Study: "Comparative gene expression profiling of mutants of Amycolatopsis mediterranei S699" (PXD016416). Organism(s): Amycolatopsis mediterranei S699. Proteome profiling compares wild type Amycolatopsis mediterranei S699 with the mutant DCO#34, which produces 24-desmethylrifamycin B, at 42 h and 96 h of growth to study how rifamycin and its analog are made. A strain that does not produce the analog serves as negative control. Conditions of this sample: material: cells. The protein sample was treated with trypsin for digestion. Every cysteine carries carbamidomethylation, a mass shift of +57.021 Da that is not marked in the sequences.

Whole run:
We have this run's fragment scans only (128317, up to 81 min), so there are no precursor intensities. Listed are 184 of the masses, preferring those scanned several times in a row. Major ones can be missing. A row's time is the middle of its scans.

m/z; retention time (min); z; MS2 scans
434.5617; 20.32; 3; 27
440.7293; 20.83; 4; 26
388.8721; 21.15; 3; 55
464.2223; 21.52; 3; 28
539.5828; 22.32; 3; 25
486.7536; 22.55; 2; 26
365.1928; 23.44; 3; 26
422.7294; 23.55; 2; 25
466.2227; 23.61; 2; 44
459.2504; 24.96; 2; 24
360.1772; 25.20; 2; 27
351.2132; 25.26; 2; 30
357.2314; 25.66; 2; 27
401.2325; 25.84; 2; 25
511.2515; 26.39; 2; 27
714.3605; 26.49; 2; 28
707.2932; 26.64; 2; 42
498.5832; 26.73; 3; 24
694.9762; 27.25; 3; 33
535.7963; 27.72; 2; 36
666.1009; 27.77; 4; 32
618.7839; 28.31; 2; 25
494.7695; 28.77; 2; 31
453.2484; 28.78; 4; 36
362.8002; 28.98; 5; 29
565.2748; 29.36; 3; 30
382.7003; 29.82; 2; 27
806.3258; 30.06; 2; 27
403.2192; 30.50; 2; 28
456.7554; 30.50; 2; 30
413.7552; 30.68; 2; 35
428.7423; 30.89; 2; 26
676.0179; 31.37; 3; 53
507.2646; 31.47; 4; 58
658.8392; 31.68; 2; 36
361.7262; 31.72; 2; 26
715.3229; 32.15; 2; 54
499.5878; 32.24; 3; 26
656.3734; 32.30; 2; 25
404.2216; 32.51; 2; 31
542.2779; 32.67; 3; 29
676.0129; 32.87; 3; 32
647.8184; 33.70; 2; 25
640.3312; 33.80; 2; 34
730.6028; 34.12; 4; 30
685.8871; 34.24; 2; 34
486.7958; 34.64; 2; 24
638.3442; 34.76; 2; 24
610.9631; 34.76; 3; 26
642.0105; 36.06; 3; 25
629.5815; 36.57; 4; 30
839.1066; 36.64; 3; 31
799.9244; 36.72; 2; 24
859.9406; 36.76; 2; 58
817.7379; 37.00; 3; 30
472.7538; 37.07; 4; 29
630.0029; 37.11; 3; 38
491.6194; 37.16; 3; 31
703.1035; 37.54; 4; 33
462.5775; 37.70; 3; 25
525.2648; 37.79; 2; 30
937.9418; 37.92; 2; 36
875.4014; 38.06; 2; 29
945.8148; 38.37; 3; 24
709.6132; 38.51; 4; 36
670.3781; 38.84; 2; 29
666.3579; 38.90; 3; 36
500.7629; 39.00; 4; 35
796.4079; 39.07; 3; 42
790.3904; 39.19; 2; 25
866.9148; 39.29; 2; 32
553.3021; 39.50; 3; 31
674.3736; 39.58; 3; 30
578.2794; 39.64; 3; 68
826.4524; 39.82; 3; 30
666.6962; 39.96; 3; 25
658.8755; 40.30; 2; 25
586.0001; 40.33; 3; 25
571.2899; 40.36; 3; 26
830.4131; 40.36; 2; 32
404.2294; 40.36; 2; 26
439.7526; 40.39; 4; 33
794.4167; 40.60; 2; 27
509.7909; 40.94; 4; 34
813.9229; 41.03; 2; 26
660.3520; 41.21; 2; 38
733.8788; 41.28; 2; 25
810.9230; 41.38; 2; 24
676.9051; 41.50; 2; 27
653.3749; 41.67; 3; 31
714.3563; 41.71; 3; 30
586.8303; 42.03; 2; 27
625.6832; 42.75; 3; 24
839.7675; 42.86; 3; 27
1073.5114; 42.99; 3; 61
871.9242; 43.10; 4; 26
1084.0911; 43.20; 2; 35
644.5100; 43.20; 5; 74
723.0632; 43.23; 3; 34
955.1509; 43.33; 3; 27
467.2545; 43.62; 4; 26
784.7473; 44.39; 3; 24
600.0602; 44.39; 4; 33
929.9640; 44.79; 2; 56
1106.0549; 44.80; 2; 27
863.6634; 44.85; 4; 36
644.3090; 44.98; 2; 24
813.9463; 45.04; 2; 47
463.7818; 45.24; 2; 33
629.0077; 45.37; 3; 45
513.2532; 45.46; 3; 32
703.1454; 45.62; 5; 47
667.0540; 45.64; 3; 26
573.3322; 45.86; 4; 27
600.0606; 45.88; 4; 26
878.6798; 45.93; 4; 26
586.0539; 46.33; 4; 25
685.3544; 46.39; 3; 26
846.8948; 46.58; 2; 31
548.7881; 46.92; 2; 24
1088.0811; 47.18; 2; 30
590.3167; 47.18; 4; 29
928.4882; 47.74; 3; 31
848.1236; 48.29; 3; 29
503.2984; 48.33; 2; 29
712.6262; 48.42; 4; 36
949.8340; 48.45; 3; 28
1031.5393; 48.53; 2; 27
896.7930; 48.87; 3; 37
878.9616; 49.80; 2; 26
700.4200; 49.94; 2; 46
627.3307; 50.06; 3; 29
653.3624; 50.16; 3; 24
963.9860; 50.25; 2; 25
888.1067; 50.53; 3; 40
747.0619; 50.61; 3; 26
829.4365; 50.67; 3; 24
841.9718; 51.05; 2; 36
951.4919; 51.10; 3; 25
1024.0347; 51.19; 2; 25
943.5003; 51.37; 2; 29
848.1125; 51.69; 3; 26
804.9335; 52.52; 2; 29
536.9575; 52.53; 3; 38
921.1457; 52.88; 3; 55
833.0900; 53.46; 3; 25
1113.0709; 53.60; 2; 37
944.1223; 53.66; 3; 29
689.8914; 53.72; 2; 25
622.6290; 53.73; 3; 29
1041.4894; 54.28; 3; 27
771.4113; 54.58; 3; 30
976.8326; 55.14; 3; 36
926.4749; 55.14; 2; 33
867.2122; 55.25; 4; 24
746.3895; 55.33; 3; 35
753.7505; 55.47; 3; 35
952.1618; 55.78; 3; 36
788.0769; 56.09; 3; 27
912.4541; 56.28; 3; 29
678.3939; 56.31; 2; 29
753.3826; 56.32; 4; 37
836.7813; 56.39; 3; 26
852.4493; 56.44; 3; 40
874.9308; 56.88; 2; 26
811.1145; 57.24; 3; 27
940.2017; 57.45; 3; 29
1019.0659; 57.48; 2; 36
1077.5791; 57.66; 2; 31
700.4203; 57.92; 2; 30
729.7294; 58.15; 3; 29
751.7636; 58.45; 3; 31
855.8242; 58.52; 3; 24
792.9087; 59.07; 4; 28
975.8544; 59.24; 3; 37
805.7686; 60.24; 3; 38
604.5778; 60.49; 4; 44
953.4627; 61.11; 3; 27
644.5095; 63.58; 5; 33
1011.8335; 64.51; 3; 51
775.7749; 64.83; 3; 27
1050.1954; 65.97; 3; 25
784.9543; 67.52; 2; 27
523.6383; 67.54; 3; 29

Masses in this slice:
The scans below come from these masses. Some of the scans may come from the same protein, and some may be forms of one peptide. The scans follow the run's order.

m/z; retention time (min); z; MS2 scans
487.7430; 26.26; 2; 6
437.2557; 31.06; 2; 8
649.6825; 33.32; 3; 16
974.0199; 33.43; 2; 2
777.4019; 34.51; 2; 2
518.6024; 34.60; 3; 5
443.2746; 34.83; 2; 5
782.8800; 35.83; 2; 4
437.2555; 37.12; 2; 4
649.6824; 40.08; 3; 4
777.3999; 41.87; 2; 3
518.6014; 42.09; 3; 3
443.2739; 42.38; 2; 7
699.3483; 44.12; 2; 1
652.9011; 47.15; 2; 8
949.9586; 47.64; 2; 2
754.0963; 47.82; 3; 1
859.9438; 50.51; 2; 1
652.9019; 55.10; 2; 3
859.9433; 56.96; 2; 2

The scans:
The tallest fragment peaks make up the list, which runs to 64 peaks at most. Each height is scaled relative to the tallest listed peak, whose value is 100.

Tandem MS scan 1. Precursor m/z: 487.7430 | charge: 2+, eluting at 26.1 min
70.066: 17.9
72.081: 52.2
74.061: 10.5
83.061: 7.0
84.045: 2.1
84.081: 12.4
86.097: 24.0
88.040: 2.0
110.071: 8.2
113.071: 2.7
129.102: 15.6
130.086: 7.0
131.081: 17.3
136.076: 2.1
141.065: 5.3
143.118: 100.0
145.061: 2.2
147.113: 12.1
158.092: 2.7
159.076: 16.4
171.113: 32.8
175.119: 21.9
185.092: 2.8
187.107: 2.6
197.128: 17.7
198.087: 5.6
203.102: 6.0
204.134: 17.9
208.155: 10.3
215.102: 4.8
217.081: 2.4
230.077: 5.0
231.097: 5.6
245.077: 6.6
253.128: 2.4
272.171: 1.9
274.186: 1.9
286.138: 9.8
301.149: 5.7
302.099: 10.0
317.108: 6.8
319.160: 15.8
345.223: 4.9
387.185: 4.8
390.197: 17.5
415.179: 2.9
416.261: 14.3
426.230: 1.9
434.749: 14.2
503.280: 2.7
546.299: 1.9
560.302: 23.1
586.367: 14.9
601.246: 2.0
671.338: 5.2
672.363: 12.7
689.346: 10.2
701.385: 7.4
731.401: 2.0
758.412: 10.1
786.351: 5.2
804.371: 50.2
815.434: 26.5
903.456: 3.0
Possible sequences:
#1 AVDEGLADGK, secure
Annotation:
72.08 → imm V
84.05 → imm E-H2O
84.08 → imm K-NH3
86.10 → imm L/I
88.04 → imm D
129.10 → y1-H2O+
130.09 → y1-NH3+
143.12 → a2+
147.11 → y1+
171.11 → b2+
187.11 → y2-NH3+
204.13 → y2+
215.10 → VD internal
217.08 → DE-CO internal
245.08 → DE internal
286.14 → b3+
301.15 → y3-H2O+
302.10 → DEG internal
319.16 → y3+
387.19 → a4+
390.20 → y4+
415.18 → b4+
503.28 → y5+
560.30 → y6+
671.34 → y7-H2O+
689.35 → y7+
786.35 → y8-H2O+
804.37 → y8+

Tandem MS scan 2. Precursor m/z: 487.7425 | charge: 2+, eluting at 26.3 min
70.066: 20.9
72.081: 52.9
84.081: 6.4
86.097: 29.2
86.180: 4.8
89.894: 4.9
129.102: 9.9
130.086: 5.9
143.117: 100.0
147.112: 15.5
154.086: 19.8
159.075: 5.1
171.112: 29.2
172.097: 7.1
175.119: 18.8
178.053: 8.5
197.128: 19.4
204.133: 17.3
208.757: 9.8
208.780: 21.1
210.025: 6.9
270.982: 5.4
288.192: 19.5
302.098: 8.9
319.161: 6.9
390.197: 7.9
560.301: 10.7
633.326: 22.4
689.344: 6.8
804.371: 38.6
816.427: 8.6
Same precursor as scan 1 and at about the same time. Shared peaks include that scan's b2+, y1+, y2+, y3+, y4+, y6+, y7+ and y8+.
Possible sequences:
#1 AVDEGLADGK, secure
Annotation:
72.08 → imm V
84.08 → imm K-NH3
86.10 → imm L/I
129.10 → y1-H2O+
130.09 → y1-NH3+
143.12 → a2+
147.11 → y1+
171.11 → b2+
204.13 → y2+
302.10 → DEG internal
319.16 → y3+
390.20 → y4+
560.30 → y6+
689.34 → y7+
804.37 → y8+

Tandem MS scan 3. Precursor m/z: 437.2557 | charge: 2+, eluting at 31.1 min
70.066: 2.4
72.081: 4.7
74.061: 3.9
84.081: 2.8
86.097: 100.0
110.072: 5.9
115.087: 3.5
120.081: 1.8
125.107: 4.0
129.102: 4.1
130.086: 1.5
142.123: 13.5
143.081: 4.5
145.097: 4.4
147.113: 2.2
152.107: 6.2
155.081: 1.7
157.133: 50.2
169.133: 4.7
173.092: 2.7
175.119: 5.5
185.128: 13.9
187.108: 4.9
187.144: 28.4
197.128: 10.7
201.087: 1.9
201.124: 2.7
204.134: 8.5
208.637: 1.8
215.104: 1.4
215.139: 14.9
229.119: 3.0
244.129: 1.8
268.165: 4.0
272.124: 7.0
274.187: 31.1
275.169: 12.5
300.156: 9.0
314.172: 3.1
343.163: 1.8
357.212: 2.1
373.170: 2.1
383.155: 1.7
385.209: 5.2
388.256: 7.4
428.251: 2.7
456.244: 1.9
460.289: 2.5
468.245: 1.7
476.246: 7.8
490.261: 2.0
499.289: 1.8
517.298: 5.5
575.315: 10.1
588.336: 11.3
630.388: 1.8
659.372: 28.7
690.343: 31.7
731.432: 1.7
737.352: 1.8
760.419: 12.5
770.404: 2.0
Possible sequences:
#1 LTAAELAGK, secure
Annotation:
74.06 → imm T
84.08 → imm K-NH3
86.10 → imm L/I
115.09 → AA-CO internal
129.10 → y1-H2O+
130.09 → y1-NH3+
143.08 → AA internal
145.10 → TA-CO internal
147.11 → y1+
155.08 → TA-H2O internal
173.09 → TA internal
187.11 → y2-NH3+
187.14 → a2+
197.13 → b2-H2O+
201.09 → AE internal
204.13 → y2+
215.14 → b2+
244.13 → TAA internal
268.17 → b3-H2O+
272.12 → AAE internal
275.17 → y3+
314.17 → AEL internal
357.21 → b4+
373.17 → TAAE internal
385.21 → AAEL internal
388.26 → y4+
428.25 → precursor-H2O++
468.25 → b5-H2O+
499.29 → y5-H2O+
517.30 → y5+
588.34 → y6+
659.37 → y7+
760.42 → y8+
Probably mixed in: ALDVSDVR/2 at m/z 437.74, with y1+ 175.12, b2+ 185.13, y2+ 274.19, b3+ 300.16, y4+ 476.25, y5+ 575.32, y6+ 690.34

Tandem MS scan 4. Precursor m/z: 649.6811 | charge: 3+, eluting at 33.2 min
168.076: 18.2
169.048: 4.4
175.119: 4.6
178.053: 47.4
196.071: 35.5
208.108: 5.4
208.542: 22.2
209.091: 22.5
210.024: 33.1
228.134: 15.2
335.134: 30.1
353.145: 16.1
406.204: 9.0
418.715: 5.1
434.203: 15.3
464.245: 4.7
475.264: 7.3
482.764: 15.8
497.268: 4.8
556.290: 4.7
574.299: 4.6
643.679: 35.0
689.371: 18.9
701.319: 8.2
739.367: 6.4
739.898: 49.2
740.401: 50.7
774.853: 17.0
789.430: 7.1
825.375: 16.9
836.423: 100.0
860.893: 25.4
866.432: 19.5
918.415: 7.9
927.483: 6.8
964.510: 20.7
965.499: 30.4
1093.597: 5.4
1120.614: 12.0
Possible sequences:
#1 QPGSVTGTVGVKPTYGGVSR, probable
Annotation:
175.12 → y1+
208.11 → b2-H2O+
209.09 → b2-NH3+
353.15 → b4-NH3+
418.72 → y8++
475.26 → y5+
482.76 → y9++
643.68 → precursor-H2O+++
689.37 → y14++
739.37 → y7+
739.90 → y15++
740.40 → y15++ iso1
789.43 → y16++
836.42 → y8+
866.43 → b10-H2O+
964.51 → y9+
965.50 → b11-H2O+
1093.60 → b12-H2O+
1120.61 → y11+

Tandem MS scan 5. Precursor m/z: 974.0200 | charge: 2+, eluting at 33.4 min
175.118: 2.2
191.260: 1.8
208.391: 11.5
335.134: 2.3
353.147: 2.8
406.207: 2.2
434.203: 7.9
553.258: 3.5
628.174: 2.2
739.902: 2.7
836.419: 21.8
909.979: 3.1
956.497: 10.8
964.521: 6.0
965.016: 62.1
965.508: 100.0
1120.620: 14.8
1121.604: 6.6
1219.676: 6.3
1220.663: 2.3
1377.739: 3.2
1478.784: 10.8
The same neutral mass as scan 4, in a different charge state and at about the same time. Shared peaks include scan 4's y1+, y8+, y9+, y11+ and y15++.
Possible sequences:
#1 QPGSVTGTVGVKPTYGGVSR, probable
Annotation:
175.12 → y1+
353.15 → b4-NH3+
553.26 → b6-NH3+
739.90 → y15++
836.42 → y8+
909.98 → y19++
964.52 → y9+
965.02 → precursor-H2O++
965.51 → precursor-NH3++
1120.62 → y11+
1219.68 → y12+
1377.74 → y14+
1478.78 → y15+

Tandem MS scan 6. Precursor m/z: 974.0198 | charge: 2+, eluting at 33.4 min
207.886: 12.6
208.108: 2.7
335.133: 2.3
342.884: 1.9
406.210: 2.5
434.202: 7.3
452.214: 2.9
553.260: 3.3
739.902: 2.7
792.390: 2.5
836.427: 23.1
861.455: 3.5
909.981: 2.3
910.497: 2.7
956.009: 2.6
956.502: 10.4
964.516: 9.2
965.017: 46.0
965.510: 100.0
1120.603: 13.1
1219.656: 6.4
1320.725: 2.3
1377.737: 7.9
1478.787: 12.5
Same precursor as scan 5 and at about the same time. Recurring here: scan 5's y8+, y9+, y11+, y12+, y14+, y15+, y15++ and y19++.
Possible sequences:
#1 QPGSVTGTVGVKPTYGGVSR, probable
Annotation:
208.11 → b2-H2O+
452.21 → b5-NH3+
553.26 → b6-NH3+
739.90 → y15++
836.43 → y8+
861.46 → y18++
909.98 → y19++
964.52 → y9+
965.02 → precursor-H2O++
965.51 → precursor-NH3++
1120.60 → y11+
1219.66 → y12+
1320.73 → y13+
1377.74 → y14+
1478.79 → y15+

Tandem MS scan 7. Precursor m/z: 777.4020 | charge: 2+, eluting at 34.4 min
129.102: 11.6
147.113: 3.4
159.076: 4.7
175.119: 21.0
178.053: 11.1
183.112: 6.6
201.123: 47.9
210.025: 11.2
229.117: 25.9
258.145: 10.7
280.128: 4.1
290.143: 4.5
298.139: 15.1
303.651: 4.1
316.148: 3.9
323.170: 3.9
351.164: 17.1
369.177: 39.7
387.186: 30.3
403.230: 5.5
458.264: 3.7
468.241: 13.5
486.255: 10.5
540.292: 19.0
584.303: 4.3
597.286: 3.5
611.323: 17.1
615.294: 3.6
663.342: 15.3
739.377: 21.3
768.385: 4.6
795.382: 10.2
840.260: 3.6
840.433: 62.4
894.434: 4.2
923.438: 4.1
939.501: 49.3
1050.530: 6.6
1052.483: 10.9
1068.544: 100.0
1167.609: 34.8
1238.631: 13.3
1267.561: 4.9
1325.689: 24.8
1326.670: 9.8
Possible sequences:
#1 EVSAVEVTQAHLDR, secure
Annotation:
159.08 → SA internal
175.12 → y1+
201.12 → a2+
229.12 → b2+
258.15 → VSA internal
290.14 → y2+
298.14 → b3-H2O+
316.15 → b3+
369.18 → b4-H2O+
387.19 → b4+
403.23 → y3+
468.24 → b5-H2O+
486.26 → b5+
540.29 → y4+
584.30 → y10++
597.29 → b6-H2O+
611.32 → y5+
615.29 → b6+
663.34 → y12++
739.38 → y6+
768.39 → precursor-H2O++
840.43 → y7+
939.50 → y8+
1050.53 → y9-H2O+
1068.54 → y9+
1167.61 → y10+
1238.63 → y11+
1325.69 → y12+

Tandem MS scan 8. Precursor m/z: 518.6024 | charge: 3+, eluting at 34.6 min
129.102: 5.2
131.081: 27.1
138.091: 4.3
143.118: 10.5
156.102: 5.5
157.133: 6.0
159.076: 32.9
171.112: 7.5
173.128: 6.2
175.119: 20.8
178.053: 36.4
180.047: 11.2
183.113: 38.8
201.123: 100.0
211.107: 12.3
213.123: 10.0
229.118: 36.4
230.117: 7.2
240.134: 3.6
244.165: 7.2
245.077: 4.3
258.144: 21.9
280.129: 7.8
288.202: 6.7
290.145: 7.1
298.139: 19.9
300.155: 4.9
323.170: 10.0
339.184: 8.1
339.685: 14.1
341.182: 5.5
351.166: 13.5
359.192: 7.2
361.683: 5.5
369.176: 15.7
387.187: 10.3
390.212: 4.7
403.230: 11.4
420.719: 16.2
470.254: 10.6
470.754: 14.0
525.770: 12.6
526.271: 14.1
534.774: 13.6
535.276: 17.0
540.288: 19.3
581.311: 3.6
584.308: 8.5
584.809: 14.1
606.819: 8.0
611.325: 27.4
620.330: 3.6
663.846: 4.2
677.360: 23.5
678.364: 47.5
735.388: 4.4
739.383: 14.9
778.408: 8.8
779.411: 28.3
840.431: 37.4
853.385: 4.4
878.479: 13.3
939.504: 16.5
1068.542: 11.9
The same neutral mass as scan 7, in a different charge state and at about the same time. The peaks in common include that scan's y3+, y4+, y5+, y6+, y7+, y8+, y9+ and y10++.
Possible sequences:
#1 EVSAVEVTQAHLDR, secure
Annotation:
131.08 → SA-CO internal
143.12 → AV-CO internal
159.08 → SA internal
171.11 → AV internal
175.12 → y1+
201.12 → a2+
211.11 → b2-H2O+
229.12 → b2+
240.13 → VSA-H2O internal
258.14 → VSA internal
290.15 → y2+
298.14 → b3-H2O+
300.16 → AVE internal
359.19 → a4+
361.68 → y6-NH3++
369.18 → b4-H2O+
387.19 → b4+
403.23 → y3+
420.72 → y7++
470.25 → y8++
525.77 → y9-H2O++
526.27 → y9-H2O++ iso1
534.77 → y9++
535.28 → y9++ iso1
540.29 → y4+
584.31 → y10++
611.33 → y5+
739.38 → y6+
840.43 → y7+
939.50 → y8+
1068.54 → y9+

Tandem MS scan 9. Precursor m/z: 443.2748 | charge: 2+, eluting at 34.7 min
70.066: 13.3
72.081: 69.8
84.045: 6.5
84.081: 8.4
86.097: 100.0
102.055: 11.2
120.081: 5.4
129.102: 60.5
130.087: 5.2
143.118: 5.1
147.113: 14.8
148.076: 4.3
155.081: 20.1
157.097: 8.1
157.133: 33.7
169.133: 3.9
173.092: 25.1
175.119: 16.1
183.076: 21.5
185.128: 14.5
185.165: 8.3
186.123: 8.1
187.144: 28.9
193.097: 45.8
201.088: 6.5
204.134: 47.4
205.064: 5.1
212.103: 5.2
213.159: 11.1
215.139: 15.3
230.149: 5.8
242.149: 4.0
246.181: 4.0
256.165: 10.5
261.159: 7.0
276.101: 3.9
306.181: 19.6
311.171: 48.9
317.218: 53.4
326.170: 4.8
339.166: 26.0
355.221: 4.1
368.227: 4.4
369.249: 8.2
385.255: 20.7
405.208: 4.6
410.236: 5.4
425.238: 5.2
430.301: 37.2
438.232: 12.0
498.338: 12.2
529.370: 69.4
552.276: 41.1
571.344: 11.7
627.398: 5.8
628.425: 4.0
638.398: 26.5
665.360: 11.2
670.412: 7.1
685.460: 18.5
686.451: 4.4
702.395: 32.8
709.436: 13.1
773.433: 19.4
Possible sequences:
#1 EAGVVILGK, secure
Annotation:
72.08 → imm V
84.05 → imm E-H2O
84.08 → imm K-NH3
86.10 → imm L/I
102.06 → a1+
129.10 → y1-H2O+
130.09 → y1-NH3+
147.11 → y1+
157.10 → GV internal
173.09 → a2+
183.08 → b2-H2O+
185.17 → VI-CO internal
186.12 → y2-H2O+
201.09 → b2+
204.13 → y2+
213.16 → VI internal
256.17 → GVV internal
317.22 → y3+
339.17 → b4-H2O+
369.25 → GVVI internal
430.30 → y4+
438.23 → b5-H2O+
529.37 → y5+
685.46 → y7+
Probably mixed in: LAGM[Oxidation]LPLR/2 at m/z 443.76, with y1+ 175.12, b2+ 185.13, b3+ 242.15, y3+ 385.26, y4+ 498.34, y6+ 702.40, y7+ 773.43

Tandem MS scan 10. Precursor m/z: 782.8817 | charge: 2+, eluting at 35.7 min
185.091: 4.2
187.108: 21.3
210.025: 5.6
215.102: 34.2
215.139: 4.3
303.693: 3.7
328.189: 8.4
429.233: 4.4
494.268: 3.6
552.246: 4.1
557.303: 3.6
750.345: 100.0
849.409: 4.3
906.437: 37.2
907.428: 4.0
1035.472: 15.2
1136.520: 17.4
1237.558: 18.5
Possible sequences:
#1 DVLTTEGVPTTCGSK, secure
Annotation:
187.11 → a2+
215.10 → b2+
215.14 → LT internal
328.19 → b3+
429.23 → b4+
552.25 → y5+
750.35 → y7+
849.41 → y8+
906.44 → y9+
1035.47 → y10+
1136.52 → y11+
1237.56 → y12+

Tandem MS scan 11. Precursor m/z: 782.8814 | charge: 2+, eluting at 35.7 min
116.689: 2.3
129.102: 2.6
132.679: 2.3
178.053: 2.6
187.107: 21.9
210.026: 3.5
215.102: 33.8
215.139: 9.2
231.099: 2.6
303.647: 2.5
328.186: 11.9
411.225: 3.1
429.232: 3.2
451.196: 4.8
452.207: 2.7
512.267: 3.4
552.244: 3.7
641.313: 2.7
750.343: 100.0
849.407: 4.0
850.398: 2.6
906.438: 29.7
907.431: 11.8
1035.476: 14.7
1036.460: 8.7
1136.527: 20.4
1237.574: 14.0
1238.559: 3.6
Same precursor as scan 10 and at about the same time. The peaks in common include that scan's b4+, y5+, y7+, y8+, y9+, y10+, y11+ and y12+.
Possible sequences:
#1 DVLTTEGVPTTCGSK, secure
Annotation:
129.10 → y1-H2O+
187.11 → a2+
215.10 → b2+
215.14 → LT internal
231.10 → TE internal
328.19 → b3+
411.23 → b4-H2O+
429.23 → b4+
451.20 → y4+
512.27 → b5-H2O+
552.24 → y5+
641.31 → b6-H2O+
750.34 → y7+
849.41 → y8+
906.44 → y9+
1035.48 → y10+
1136.53 → y11+
1237.57 → y12+

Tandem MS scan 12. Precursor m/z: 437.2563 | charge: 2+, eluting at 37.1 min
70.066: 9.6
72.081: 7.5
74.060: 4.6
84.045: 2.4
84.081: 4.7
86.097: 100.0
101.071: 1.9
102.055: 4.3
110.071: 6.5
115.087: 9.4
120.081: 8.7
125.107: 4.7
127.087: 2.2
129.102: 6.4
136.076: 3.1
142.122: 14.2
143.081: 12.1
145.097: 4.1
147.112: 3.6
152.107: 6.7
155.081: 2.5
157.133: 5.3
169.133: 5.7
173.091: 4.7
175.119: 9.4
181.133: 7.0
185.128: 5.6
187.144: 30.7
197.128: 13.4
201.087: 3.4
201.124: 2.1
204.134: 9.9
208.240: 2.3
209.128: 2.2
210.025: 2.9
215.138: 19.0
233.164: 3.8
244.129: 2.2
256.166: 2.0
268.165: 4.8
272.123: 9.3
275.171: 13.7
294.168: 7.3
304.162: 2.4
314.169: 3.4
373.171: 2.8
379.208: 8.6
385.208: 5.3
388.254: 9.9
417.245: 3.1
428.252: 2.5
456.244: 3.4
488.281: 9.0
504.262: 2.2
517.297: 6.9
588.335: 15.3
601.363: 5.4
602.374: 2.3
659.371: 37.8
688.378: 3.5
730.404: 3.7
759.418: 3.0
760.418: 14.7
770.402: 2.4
Same precursor as scan 3, but 6 min later. The peaks in common include that scan's y1+, y2+, y3+, y4+, y5+, y6+, y7+ and y8+.
Possible sequences:
#1 LTAAELAGK, secure
Annotation:
74.06 → imm T
84.05 → imm E-H2O
84.08 → imm K-NH3
86.10 → imm L/I
102.06 → imm E
115.09 → AA-CO internal
129.10 → y1-H2O+
143.08 → AA internal
145.10 → TA-CO internal
147.11 → y1+
155.08 → TA-H2O internal
157.13 → LA-CO internal
173.09 → TA internal
185.13 → LA internal
187.14 → a2+
197.13 → b2-H2O+
201.09 → AE internal
204.13 → y2+
215.14 → b2+
244.13 → TAA internal
268.17 → b3-H2O+
272.12 → AAE internal
275.17 → y3+
314.17 → AEL internal
373.17 → TAAE internal
385.21 → AAEL internal
388.25 → y4+
428.25 → precursor-H2O++
517.30 → y5+
588.34 → y6+
659.37 → y7+
760.42 → y8+

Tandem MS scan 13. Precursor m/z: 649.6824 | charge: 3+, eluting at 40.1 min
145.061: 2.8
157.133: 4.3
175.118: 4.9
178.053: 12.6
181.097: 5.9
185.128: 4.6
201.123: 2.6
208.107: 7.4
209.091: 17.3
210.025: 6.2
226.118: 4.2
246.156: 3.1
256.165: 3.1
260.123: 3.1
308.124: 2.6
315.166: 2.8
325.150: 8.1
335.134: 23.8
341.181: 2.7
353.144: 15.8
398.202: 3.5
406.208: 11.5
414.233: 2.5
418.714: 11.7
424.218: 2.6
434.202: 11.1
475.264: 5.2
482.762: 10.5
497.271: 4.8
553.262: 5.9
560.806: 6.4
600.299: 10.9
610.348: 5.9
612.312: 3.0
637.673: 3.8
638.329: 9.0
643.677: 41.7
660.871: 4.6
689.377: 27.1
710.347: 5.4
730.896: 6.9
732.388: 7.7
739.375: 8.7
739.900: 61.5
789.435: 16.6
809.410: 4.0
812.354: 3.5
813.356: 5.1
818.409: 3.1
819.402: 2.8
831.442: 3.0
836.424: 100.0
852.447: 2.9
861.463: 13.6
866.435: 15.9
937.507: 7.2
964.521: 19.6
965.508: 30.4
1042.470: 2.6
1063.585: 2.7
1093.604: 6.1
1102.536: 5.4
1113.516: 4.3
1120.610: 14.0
The same neutral mass as scan 5, at another charge, but 7 min later. Recurring here: that scan's y1+, y8+, y9+, y11+ and y15++.
Possible sequences:
#1 QPGSVTGTVGVKPTYGGVSR, secure
Annotation:
145.06 → GS internal
175.12 → y1+
201.12 → VT internal
208.11 → b2-H2O+
209.09 → b2-NH3+
226.12 → b2+
256.17 → VGV internal
260.12 → TGT internal
315.17 → GTVG internal
341.18 → PGSV internal
353.14 → b4-NH3+
418.71 → y8++
475.26 → y5+
482.76 → y9++
553.26 → b6-NH3+
560.81 → y11++
610.35 → y12++
638.33 → y6+
643.68 → precursor-H2O+++
660.87 → y13++
689.38 → y14++
710.35 → b8-H2O+
730.90 → y15-H2O++
739.38 → y7+
739.90 → y15++
789.44 → y16++
809.41 → b9-H2O+
818.41 → y8-H2O+
819.40 → y8-NH3+
836.42 → y8+
852.45 → y18-H2O++
861.46 → y18++
866.44 → b10-H2O+
964.52 → y9+
965.51 → b11-H2O+
1063.59 → y10+
1093.60 → b12-H2O+
1120.61 → y11+

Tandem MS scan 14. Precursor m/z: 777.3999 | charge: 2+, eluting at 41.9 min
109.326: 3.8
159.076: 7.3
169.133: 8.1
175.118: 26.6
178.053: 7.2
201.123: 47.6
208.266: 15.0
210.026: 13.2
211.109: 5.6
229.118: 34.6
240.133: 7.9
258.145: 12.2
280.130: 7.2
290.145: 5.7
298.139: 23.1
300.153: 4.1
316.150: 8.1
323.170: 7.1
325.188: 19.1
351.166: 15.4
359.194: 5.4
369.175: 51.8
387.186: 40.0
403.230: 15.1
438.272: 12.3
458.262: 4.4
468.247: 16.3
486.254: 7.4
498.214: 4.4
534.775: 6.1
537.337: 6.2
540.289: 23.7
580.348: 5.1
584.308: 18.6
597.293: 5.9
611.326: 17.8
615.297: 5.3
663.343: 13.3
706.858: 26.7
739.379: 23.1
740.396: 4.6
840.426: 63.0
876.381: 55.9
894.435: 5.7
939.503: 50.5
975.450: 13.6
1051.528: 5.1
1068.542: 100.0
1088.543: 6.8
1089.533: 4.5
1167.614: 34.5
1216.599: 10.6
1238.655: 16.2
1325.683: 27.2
Same neutral mass as scan 8, at another charge, but 7 min later. Recurring here: scan 8's y4+, y5+, y6+, y7+, y8+, y9+, y9++ and y10++.
Possible sequences:
#1 EVSAVEVTQAHLDR, secure
Annotation:
159.08 → SA internal
175.12 → y1+
201.12 → a2+
211.11 → b2-H2O+
229.12 → b2+
240.13 → VSA-H2O internal
258.15 → VSA internal
290.15 → y2+
298.14 → b3-H2O+
300.15 → AVE internal
316.15 → b3+
359.19 → a4+
369.18 → b4-H2O+
387.19 → b4+
403.23 → y3+
458.26 → a5+
468.25 → b5-H2O+
486.25 → b5+
534.78 → y9++
540.29 → y4+
584.31 → y10++
597.29 → b6-H2O+
611.33 → y5+
615.30 → b6+
663.34 → y12++
739.38 → y6+
840.43 → y7+
939.50 → y8+
1068.54 → y9+
1167.61 → y10+
1238.66 → y11+
1325.68 → y12+

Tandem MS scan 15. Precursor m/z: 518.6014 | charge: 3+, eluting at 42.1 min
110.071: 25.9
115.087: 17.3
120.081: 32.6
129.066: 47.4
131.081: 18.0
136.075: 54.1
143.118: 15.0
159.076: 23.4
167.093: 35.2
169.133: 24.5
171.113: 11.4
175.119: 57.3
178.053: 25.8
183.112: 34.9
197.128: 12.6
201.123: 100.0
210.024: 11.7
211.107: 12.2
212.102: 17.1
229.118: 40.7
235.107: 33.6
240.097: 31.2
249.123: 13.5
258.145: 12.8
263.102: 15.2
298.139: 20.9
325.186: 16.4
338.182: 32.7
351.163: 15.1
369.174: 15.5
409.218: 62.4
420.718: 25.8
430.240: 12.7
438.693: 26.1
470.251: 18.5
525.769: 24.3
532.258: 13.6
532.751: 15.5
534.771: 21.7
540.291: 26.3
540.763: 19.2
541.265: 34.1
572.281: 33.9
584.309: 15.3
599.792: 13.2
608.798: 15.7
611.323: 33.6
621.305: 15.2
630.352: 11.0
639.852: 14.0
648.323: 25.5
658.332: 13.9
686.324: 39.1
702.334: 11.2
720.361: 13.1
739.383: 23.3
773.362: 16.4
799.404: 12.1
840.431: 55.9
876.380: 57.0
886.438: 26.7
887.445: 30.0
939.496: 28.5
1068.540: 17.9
The same neutral mass as scan 14, at another charge and at about the same time. Shared peaks include that scan's y4+, y5+, y6+, y7+, y8+, y9+, y9++ and y10++.
Possible sequences:
#1 EVSAVEVTQAHLDR, secure
Annotation:
110.07 → imm H
175.12 → y1+
201.12 → a2+
211.11 → b2-H2O+
229.12 → b2+
258.15 → VSA internal
298.14 → b3-H2O+
369.17 → b4-H2O+
420.72 → y7++
470.25 → y8++
525.77 → y9-H2O++
534.77 → y9++
540.29 → y4+
584.31 → y10++
611.32 → y5+
739.38 → y6+
840.43 → y7+
939.50 → y8+
1068.54 → y9+

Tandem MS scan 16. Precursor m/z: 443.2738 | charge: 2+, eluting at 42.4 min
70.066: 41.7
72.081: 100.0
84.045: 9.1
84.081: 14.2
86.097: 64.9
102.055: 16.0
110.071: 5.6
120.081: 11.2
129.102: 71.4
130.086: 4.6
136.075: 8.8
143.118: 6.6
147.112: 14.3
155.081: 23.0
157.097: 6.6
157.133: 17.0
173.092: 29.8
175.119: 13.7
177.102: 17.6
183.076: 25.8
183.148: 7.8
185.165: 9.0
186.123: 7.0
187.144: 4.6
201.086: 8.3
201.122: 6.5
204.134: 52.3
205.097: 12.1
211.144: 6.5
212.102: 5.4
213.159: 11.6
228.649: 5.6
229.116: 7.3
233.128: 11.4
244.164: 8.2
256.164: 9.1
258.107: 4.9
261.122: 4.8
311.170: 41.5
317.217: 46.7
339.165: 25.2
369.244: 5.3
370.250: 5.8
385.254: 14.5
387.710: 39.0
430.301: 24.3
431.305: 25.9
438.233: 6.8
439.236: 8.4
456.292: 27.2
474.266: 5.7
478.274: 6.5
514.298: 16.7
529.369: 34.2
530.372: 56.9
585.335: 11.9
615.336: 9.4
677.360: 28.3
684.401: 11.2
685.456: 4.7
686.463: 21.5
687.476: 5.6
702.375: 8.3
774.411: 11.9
Same precursor as scan 9, but 8 min later. Recurring here: scan 9's b2+, y1+, y2+, y3+, y4+, y5+ and y7+.
Possible sequences:
#1 EAGVVILGK, secure
Annotation:
72.08 → imm V
84.05 → imm E-H2O
84.08 → imm K-NH3
86.10 → imm L/I
102.06 → a1+
129.10 → y1-H2O+
130.09 → y1-NH3+
147.11 → y1+
173.09 → a2+
183.08 → b2-H2O+
186.12 → y2-H2O+
201.09 → b2+
204.13 → y2+
256.16 → GVV internal
258.11 → b3+
317.22 → y3+
339.17 → b4-H2O+
430.30 → y4+
438.23 → b5-H2O+
529.37 → y5+
685.46 → y7+
Probably mixed in: LPYEPIR/2 at m/z 444.25, with y1+ 175.12, b2+ 211.14, y3+ 385.25, y4+ 514.30, y5+ 677.36, y6+ 774.41

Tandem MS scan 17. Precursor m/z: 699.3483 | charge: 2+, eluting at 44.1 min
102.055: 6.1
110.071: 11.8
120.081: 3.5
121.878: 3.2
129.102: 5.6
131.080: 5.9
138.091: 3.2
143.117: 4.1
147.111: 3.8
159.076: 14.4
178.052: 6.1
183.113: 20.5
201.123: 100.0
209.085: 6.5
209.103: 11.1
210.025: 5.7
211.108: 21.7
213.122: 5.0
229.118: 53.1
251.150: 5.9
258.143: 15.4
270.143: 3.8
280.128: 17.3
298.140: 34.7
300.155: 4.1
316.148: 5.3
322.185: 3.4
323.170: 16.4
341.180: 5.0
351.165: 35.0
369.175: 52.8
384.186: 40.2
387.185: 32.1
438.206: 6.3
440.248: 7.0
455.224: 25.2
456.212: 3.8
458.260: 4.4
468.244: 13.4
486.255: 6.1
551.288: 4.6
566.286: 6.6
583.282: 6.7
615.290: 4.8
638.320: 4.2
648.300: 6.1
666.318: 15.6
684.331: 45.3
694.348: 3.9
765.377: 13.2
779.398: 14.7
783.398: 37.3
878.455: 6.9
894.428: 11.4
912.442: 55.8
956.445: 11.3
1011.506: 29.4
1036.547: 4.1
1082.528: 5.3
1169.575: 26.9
Compared with scan 15, this peptide measures about 156.10 Da lighter. Shared peaks include scan 15's b2+. Moved by the same mass: that scan's y4+ to 384.19 (y3+ here), y5+ to 455.22 (y4+ here), y6+ to 583.28 (y5+ here), y7+ to 684.33 (y6+ here), y8+ to 783.40 (y7+ here).
Possible sequences:
#1 EVSAVEVTQAHLD, secure
Annotation:
102.06 → a1+
110.07 → imm H
131.08 → SA-CO internal
159.08 → SA internal
201.12 → a2+
209.10 → AH internal
211.11 → b2-H2O+
229.12 → b2+
251.15 → HL internal
258.14 → VSA internal
298.14 → b3-H2O+
300.16 → AVE internal
316.15 → b3+
322.19 → AHL internal
369.18 → b4-H2O+
384.19 → y3+
387.19 → b4+
438.21 → TQAH internal
455.22 → y4+
458.26 → a5+
468.24 → b5-H2O+
486.26 → b5+
583.28 → y5+
615.29 → b6+
666.32 → y6-H2O+
684.33 → y6+
765.38 → y7-H2O+
783.40 → y7+
894.43 → y8-H2O+
912.44 → y8+
1011.51 → y9+
1082.53 → y10+
1169.58 → y11+

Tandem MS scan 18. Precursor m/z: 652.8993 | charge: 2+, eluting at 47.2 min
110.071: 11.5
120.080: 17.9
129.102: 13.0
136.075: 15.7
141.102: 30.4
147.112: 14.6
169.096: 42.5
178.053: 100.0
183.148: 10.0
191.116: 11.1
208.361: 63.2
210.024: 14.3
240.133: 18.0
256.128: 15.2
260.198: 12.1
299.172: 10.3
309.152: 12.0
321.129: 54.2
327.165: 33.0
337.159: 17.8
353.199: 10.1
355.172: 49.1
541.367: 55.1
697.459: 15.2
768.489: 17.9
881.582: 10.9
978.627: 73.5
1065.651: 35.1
Possible sequences:
#1 APASPLAGVPLALK, secure
Annotation:
129.10 → y1-H2O+
141.10 → a2+
147.11 → y1+
169.10 → b2+
240.13 → b3+
256.13 → PAS internal
260.20 → y2+
299.17 → a4+
309.15 → b4-H2O+
327.17 → b4+
541.37 → y5+
697.46 → y7+
768.49 → y8+
881.58 → y9+
978.63 → y10+
1065.65 → y11+

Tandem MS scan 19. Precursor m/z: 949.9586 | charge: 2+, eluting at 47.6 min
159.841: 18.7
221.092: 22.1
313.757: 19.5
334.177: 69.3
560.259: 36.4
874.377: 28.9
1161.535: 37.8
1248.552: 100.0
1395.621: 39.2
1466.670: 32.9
Possible sequences:
#1 YGLVAFSSSLDQAGPCAR, probable
Annotation:
221.09 → b2+
334.18 → b3+
560.26 → y5+
874.38 → y8+
1161.54 → y11+
1248.55 → y12+
1395.62 → y13+
1466.67 → y14+

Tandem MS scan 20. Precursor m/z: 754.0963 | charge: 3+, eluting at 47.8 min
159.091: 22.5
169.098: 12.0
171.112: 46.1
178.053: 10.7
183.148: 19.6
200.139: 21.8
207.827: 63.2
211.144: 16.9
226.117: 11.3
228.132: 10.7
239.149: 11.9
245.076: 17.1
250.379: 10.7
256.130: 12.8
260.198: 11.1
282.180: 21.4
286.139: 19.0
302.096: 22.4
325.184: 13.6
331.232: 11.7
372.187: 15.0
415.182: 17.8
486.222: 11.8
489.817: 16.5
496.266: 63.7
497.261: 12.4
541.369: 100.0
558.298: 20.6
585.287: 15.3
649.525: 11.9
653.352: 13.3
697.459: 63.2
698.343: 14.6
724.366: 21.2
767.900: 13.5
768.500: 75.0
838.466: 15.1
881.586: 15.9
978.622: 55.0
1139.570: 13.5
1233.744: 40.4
Against scan 18, the neutral mass is about 955.48 Da heavier. The peaks in common include that scan's y2+, y5+, y7+, y8+, y9+ and y10+.
Possible sequences:
#1 AVDEGLADGKAPASPLAGVPLALK, probable
Annotation:
169.10 → AP internal
171.11 → b2+
183.15 → PL-CO internal
200.14 → KA internal
211.14 → PL internal
228.13 → AGV internal
245.08 → DE internal
256.13 → PAS internal
260.20 → y2+
282.18 → PLA internal
286.14 → b3+
302.10 → DEG internal
325.18 → AGVP internal
331.23 → y3+
372.19 → ADGK internal
415.18 → b4+
489.82 → y10++
541.37 → y5+
585.29 → b6+
697.46 → y7+
768.50 → y8+
881.59 → y9+
978.62 → y10+
1233.74 → y13+

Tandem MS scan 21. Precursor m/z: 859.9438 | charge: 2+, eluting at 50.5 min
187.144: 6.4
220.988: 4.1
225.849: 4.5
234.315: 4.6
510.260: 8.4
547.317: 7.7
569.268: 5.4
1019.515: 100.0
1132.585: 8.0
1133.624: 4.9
Possible sequences:
#1 TLEGWLPPYDATVTR, uncertain
Annotation:
187.14 → a2+
510.26 → y9++
547.32 → y5+
569.27 → b5-H2O+
1019.52 → y9+
1132.59 → y10+

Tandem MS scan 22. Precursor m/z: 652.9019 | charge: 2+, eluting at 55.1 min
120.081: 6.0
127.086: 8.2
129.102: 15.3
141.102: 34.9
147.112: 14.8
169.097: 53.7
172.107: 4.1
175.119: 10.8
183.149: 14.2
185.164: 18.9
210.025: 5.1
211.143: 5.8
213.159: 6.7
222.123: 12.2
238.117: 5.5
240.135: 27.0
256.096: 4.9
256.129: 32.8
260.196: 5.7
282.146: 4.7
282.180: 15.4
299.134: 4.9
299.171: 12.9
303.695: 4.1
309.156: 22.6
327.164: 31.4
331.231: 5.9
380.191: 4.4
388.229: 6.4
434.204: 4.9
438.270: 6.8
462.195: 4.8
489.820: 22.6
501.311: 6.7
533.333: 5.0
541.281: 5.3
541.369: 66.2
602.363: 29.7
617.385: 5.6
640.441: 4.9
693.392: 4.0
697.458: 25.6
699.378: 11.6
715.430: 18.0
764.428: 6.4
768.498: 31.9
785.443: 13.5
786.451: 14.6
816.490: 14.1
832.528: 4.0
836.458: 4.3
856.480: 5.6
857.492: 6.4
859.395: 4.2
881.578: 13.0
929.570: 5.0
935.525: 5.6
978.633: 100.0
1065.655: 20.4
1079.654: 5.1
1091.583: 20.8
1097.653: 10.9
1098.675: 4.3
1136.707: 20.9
Same precursor as scan 18, but 8 min later. The peaks in common include that scan's y1+, y2+, y5+, y7+, y8+, y9+, y10+ and y11+.
Possible sequences:
#1 APASPLAGVPLALK, secure
Annotation:
129.10 → y1-H2O+
141.10 → a2+
147.11 → y1+
169.10 → b2+
183.15 → PL-CO internal
211.14 → PL internal
222.12 → b3-H2O+
238.12 → PAS-H2O internal
240.14 → b3+
256.13 → PAS internal
260.20 → y2+
282.18 → PLA internal
299.17 → a4+
309.16 → b4-H2O+
327.16 → b4+
331.23 → y3+
438.27 → PLAGV internal
489.82 → y10++
533.33 → y11++
541.37 → y5+
617.39 → y13++
640.44 → y6+
697.46 → y7+
764.43 → b9+
768.50 → y8+
881.58 → y9+
978.63 → y10+
1065.66 → y11+
1136.71 → y12+

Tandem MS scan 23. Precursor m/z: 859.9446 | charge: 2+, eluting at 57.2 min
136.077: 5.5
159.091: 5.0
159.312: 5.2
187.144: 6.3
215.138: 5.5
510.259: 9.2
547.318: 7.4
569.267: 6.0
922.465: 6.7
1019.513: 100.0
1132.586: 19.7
Possible sequences:
#1 TLEGWLPPYDATVTR, probable
Annotation:
136.08 → imm Y
159.09 → imm W
187.14 → a2+
215.14 → b2+
510.26 → y9++
547.32 → y5+
569.27 → b5-H2O+
922.47 → y8+
1019.51 → y9+
1132.59 → y10+

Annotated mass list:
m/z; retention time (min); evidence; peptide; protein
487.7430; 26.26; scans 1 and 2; AVDEGLADGK; gatA
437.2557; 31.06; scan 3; LTAAELAGK; gatA
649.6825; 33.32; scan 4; QPGSVTGTVGVKPTYGGVSR; gatA
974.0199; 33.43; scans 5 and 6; QPGSVTGTVGVKPTYGGVSR; gatA
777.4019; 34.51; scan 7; EVSAVEVTQAHLDR; gatA
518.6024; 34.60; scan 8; EVSAVEVTQAHLDR; gatA
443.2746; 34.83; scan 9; EAGVVILGK; gatA
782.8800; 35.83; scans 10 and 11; DVLTTEGVPTTCGSK; gatA
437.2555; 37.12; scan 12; LTAAELAGK; gatA
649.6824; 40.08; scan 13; QPGSVTGTVGVKPTYGGVSR; gatA
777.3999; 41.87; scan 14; EVSAVEVTQAHLDR; gatA
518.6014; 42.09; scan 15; EVSAVEVTQAHLDR; gatA
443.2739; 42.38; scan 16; EAGVVILGK; gatA
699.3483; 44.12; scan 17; EVSAVEVTQAHLD; gatA
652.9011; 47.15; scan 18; APASPLAGVPLALK; gatA
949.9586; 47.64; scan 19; YGLVAFSSSLDQAGPCAR; gatA
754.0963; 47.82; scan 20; AVDEGLADGKAPASPLAGVPLALK; gatA
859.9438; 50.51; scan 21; TLEGWLPPYDATVTR (uncertain); gatA, if the peptide is right
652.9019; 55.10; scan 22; APASPLAGVPLALK; gatA
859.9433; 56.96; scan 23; TLEGWLPPYDATVTR; gatA

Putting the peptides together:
- Scans 1, 2, 3, 4, 5, 6, 7, 8, 9, 10, 11, 12, 13, 14, 15, 16, 17, 18, 19, 20, 22 and 23: 11 peptides of Glutamyl-tRNA(Gln) amidotransferase subunit A (gatA, A0A9R0NT75). These scans cover residues 7-15, 20-33, 58-111, 115-123 and 183-220 of its 505 residues. Scan 21 may belong here too.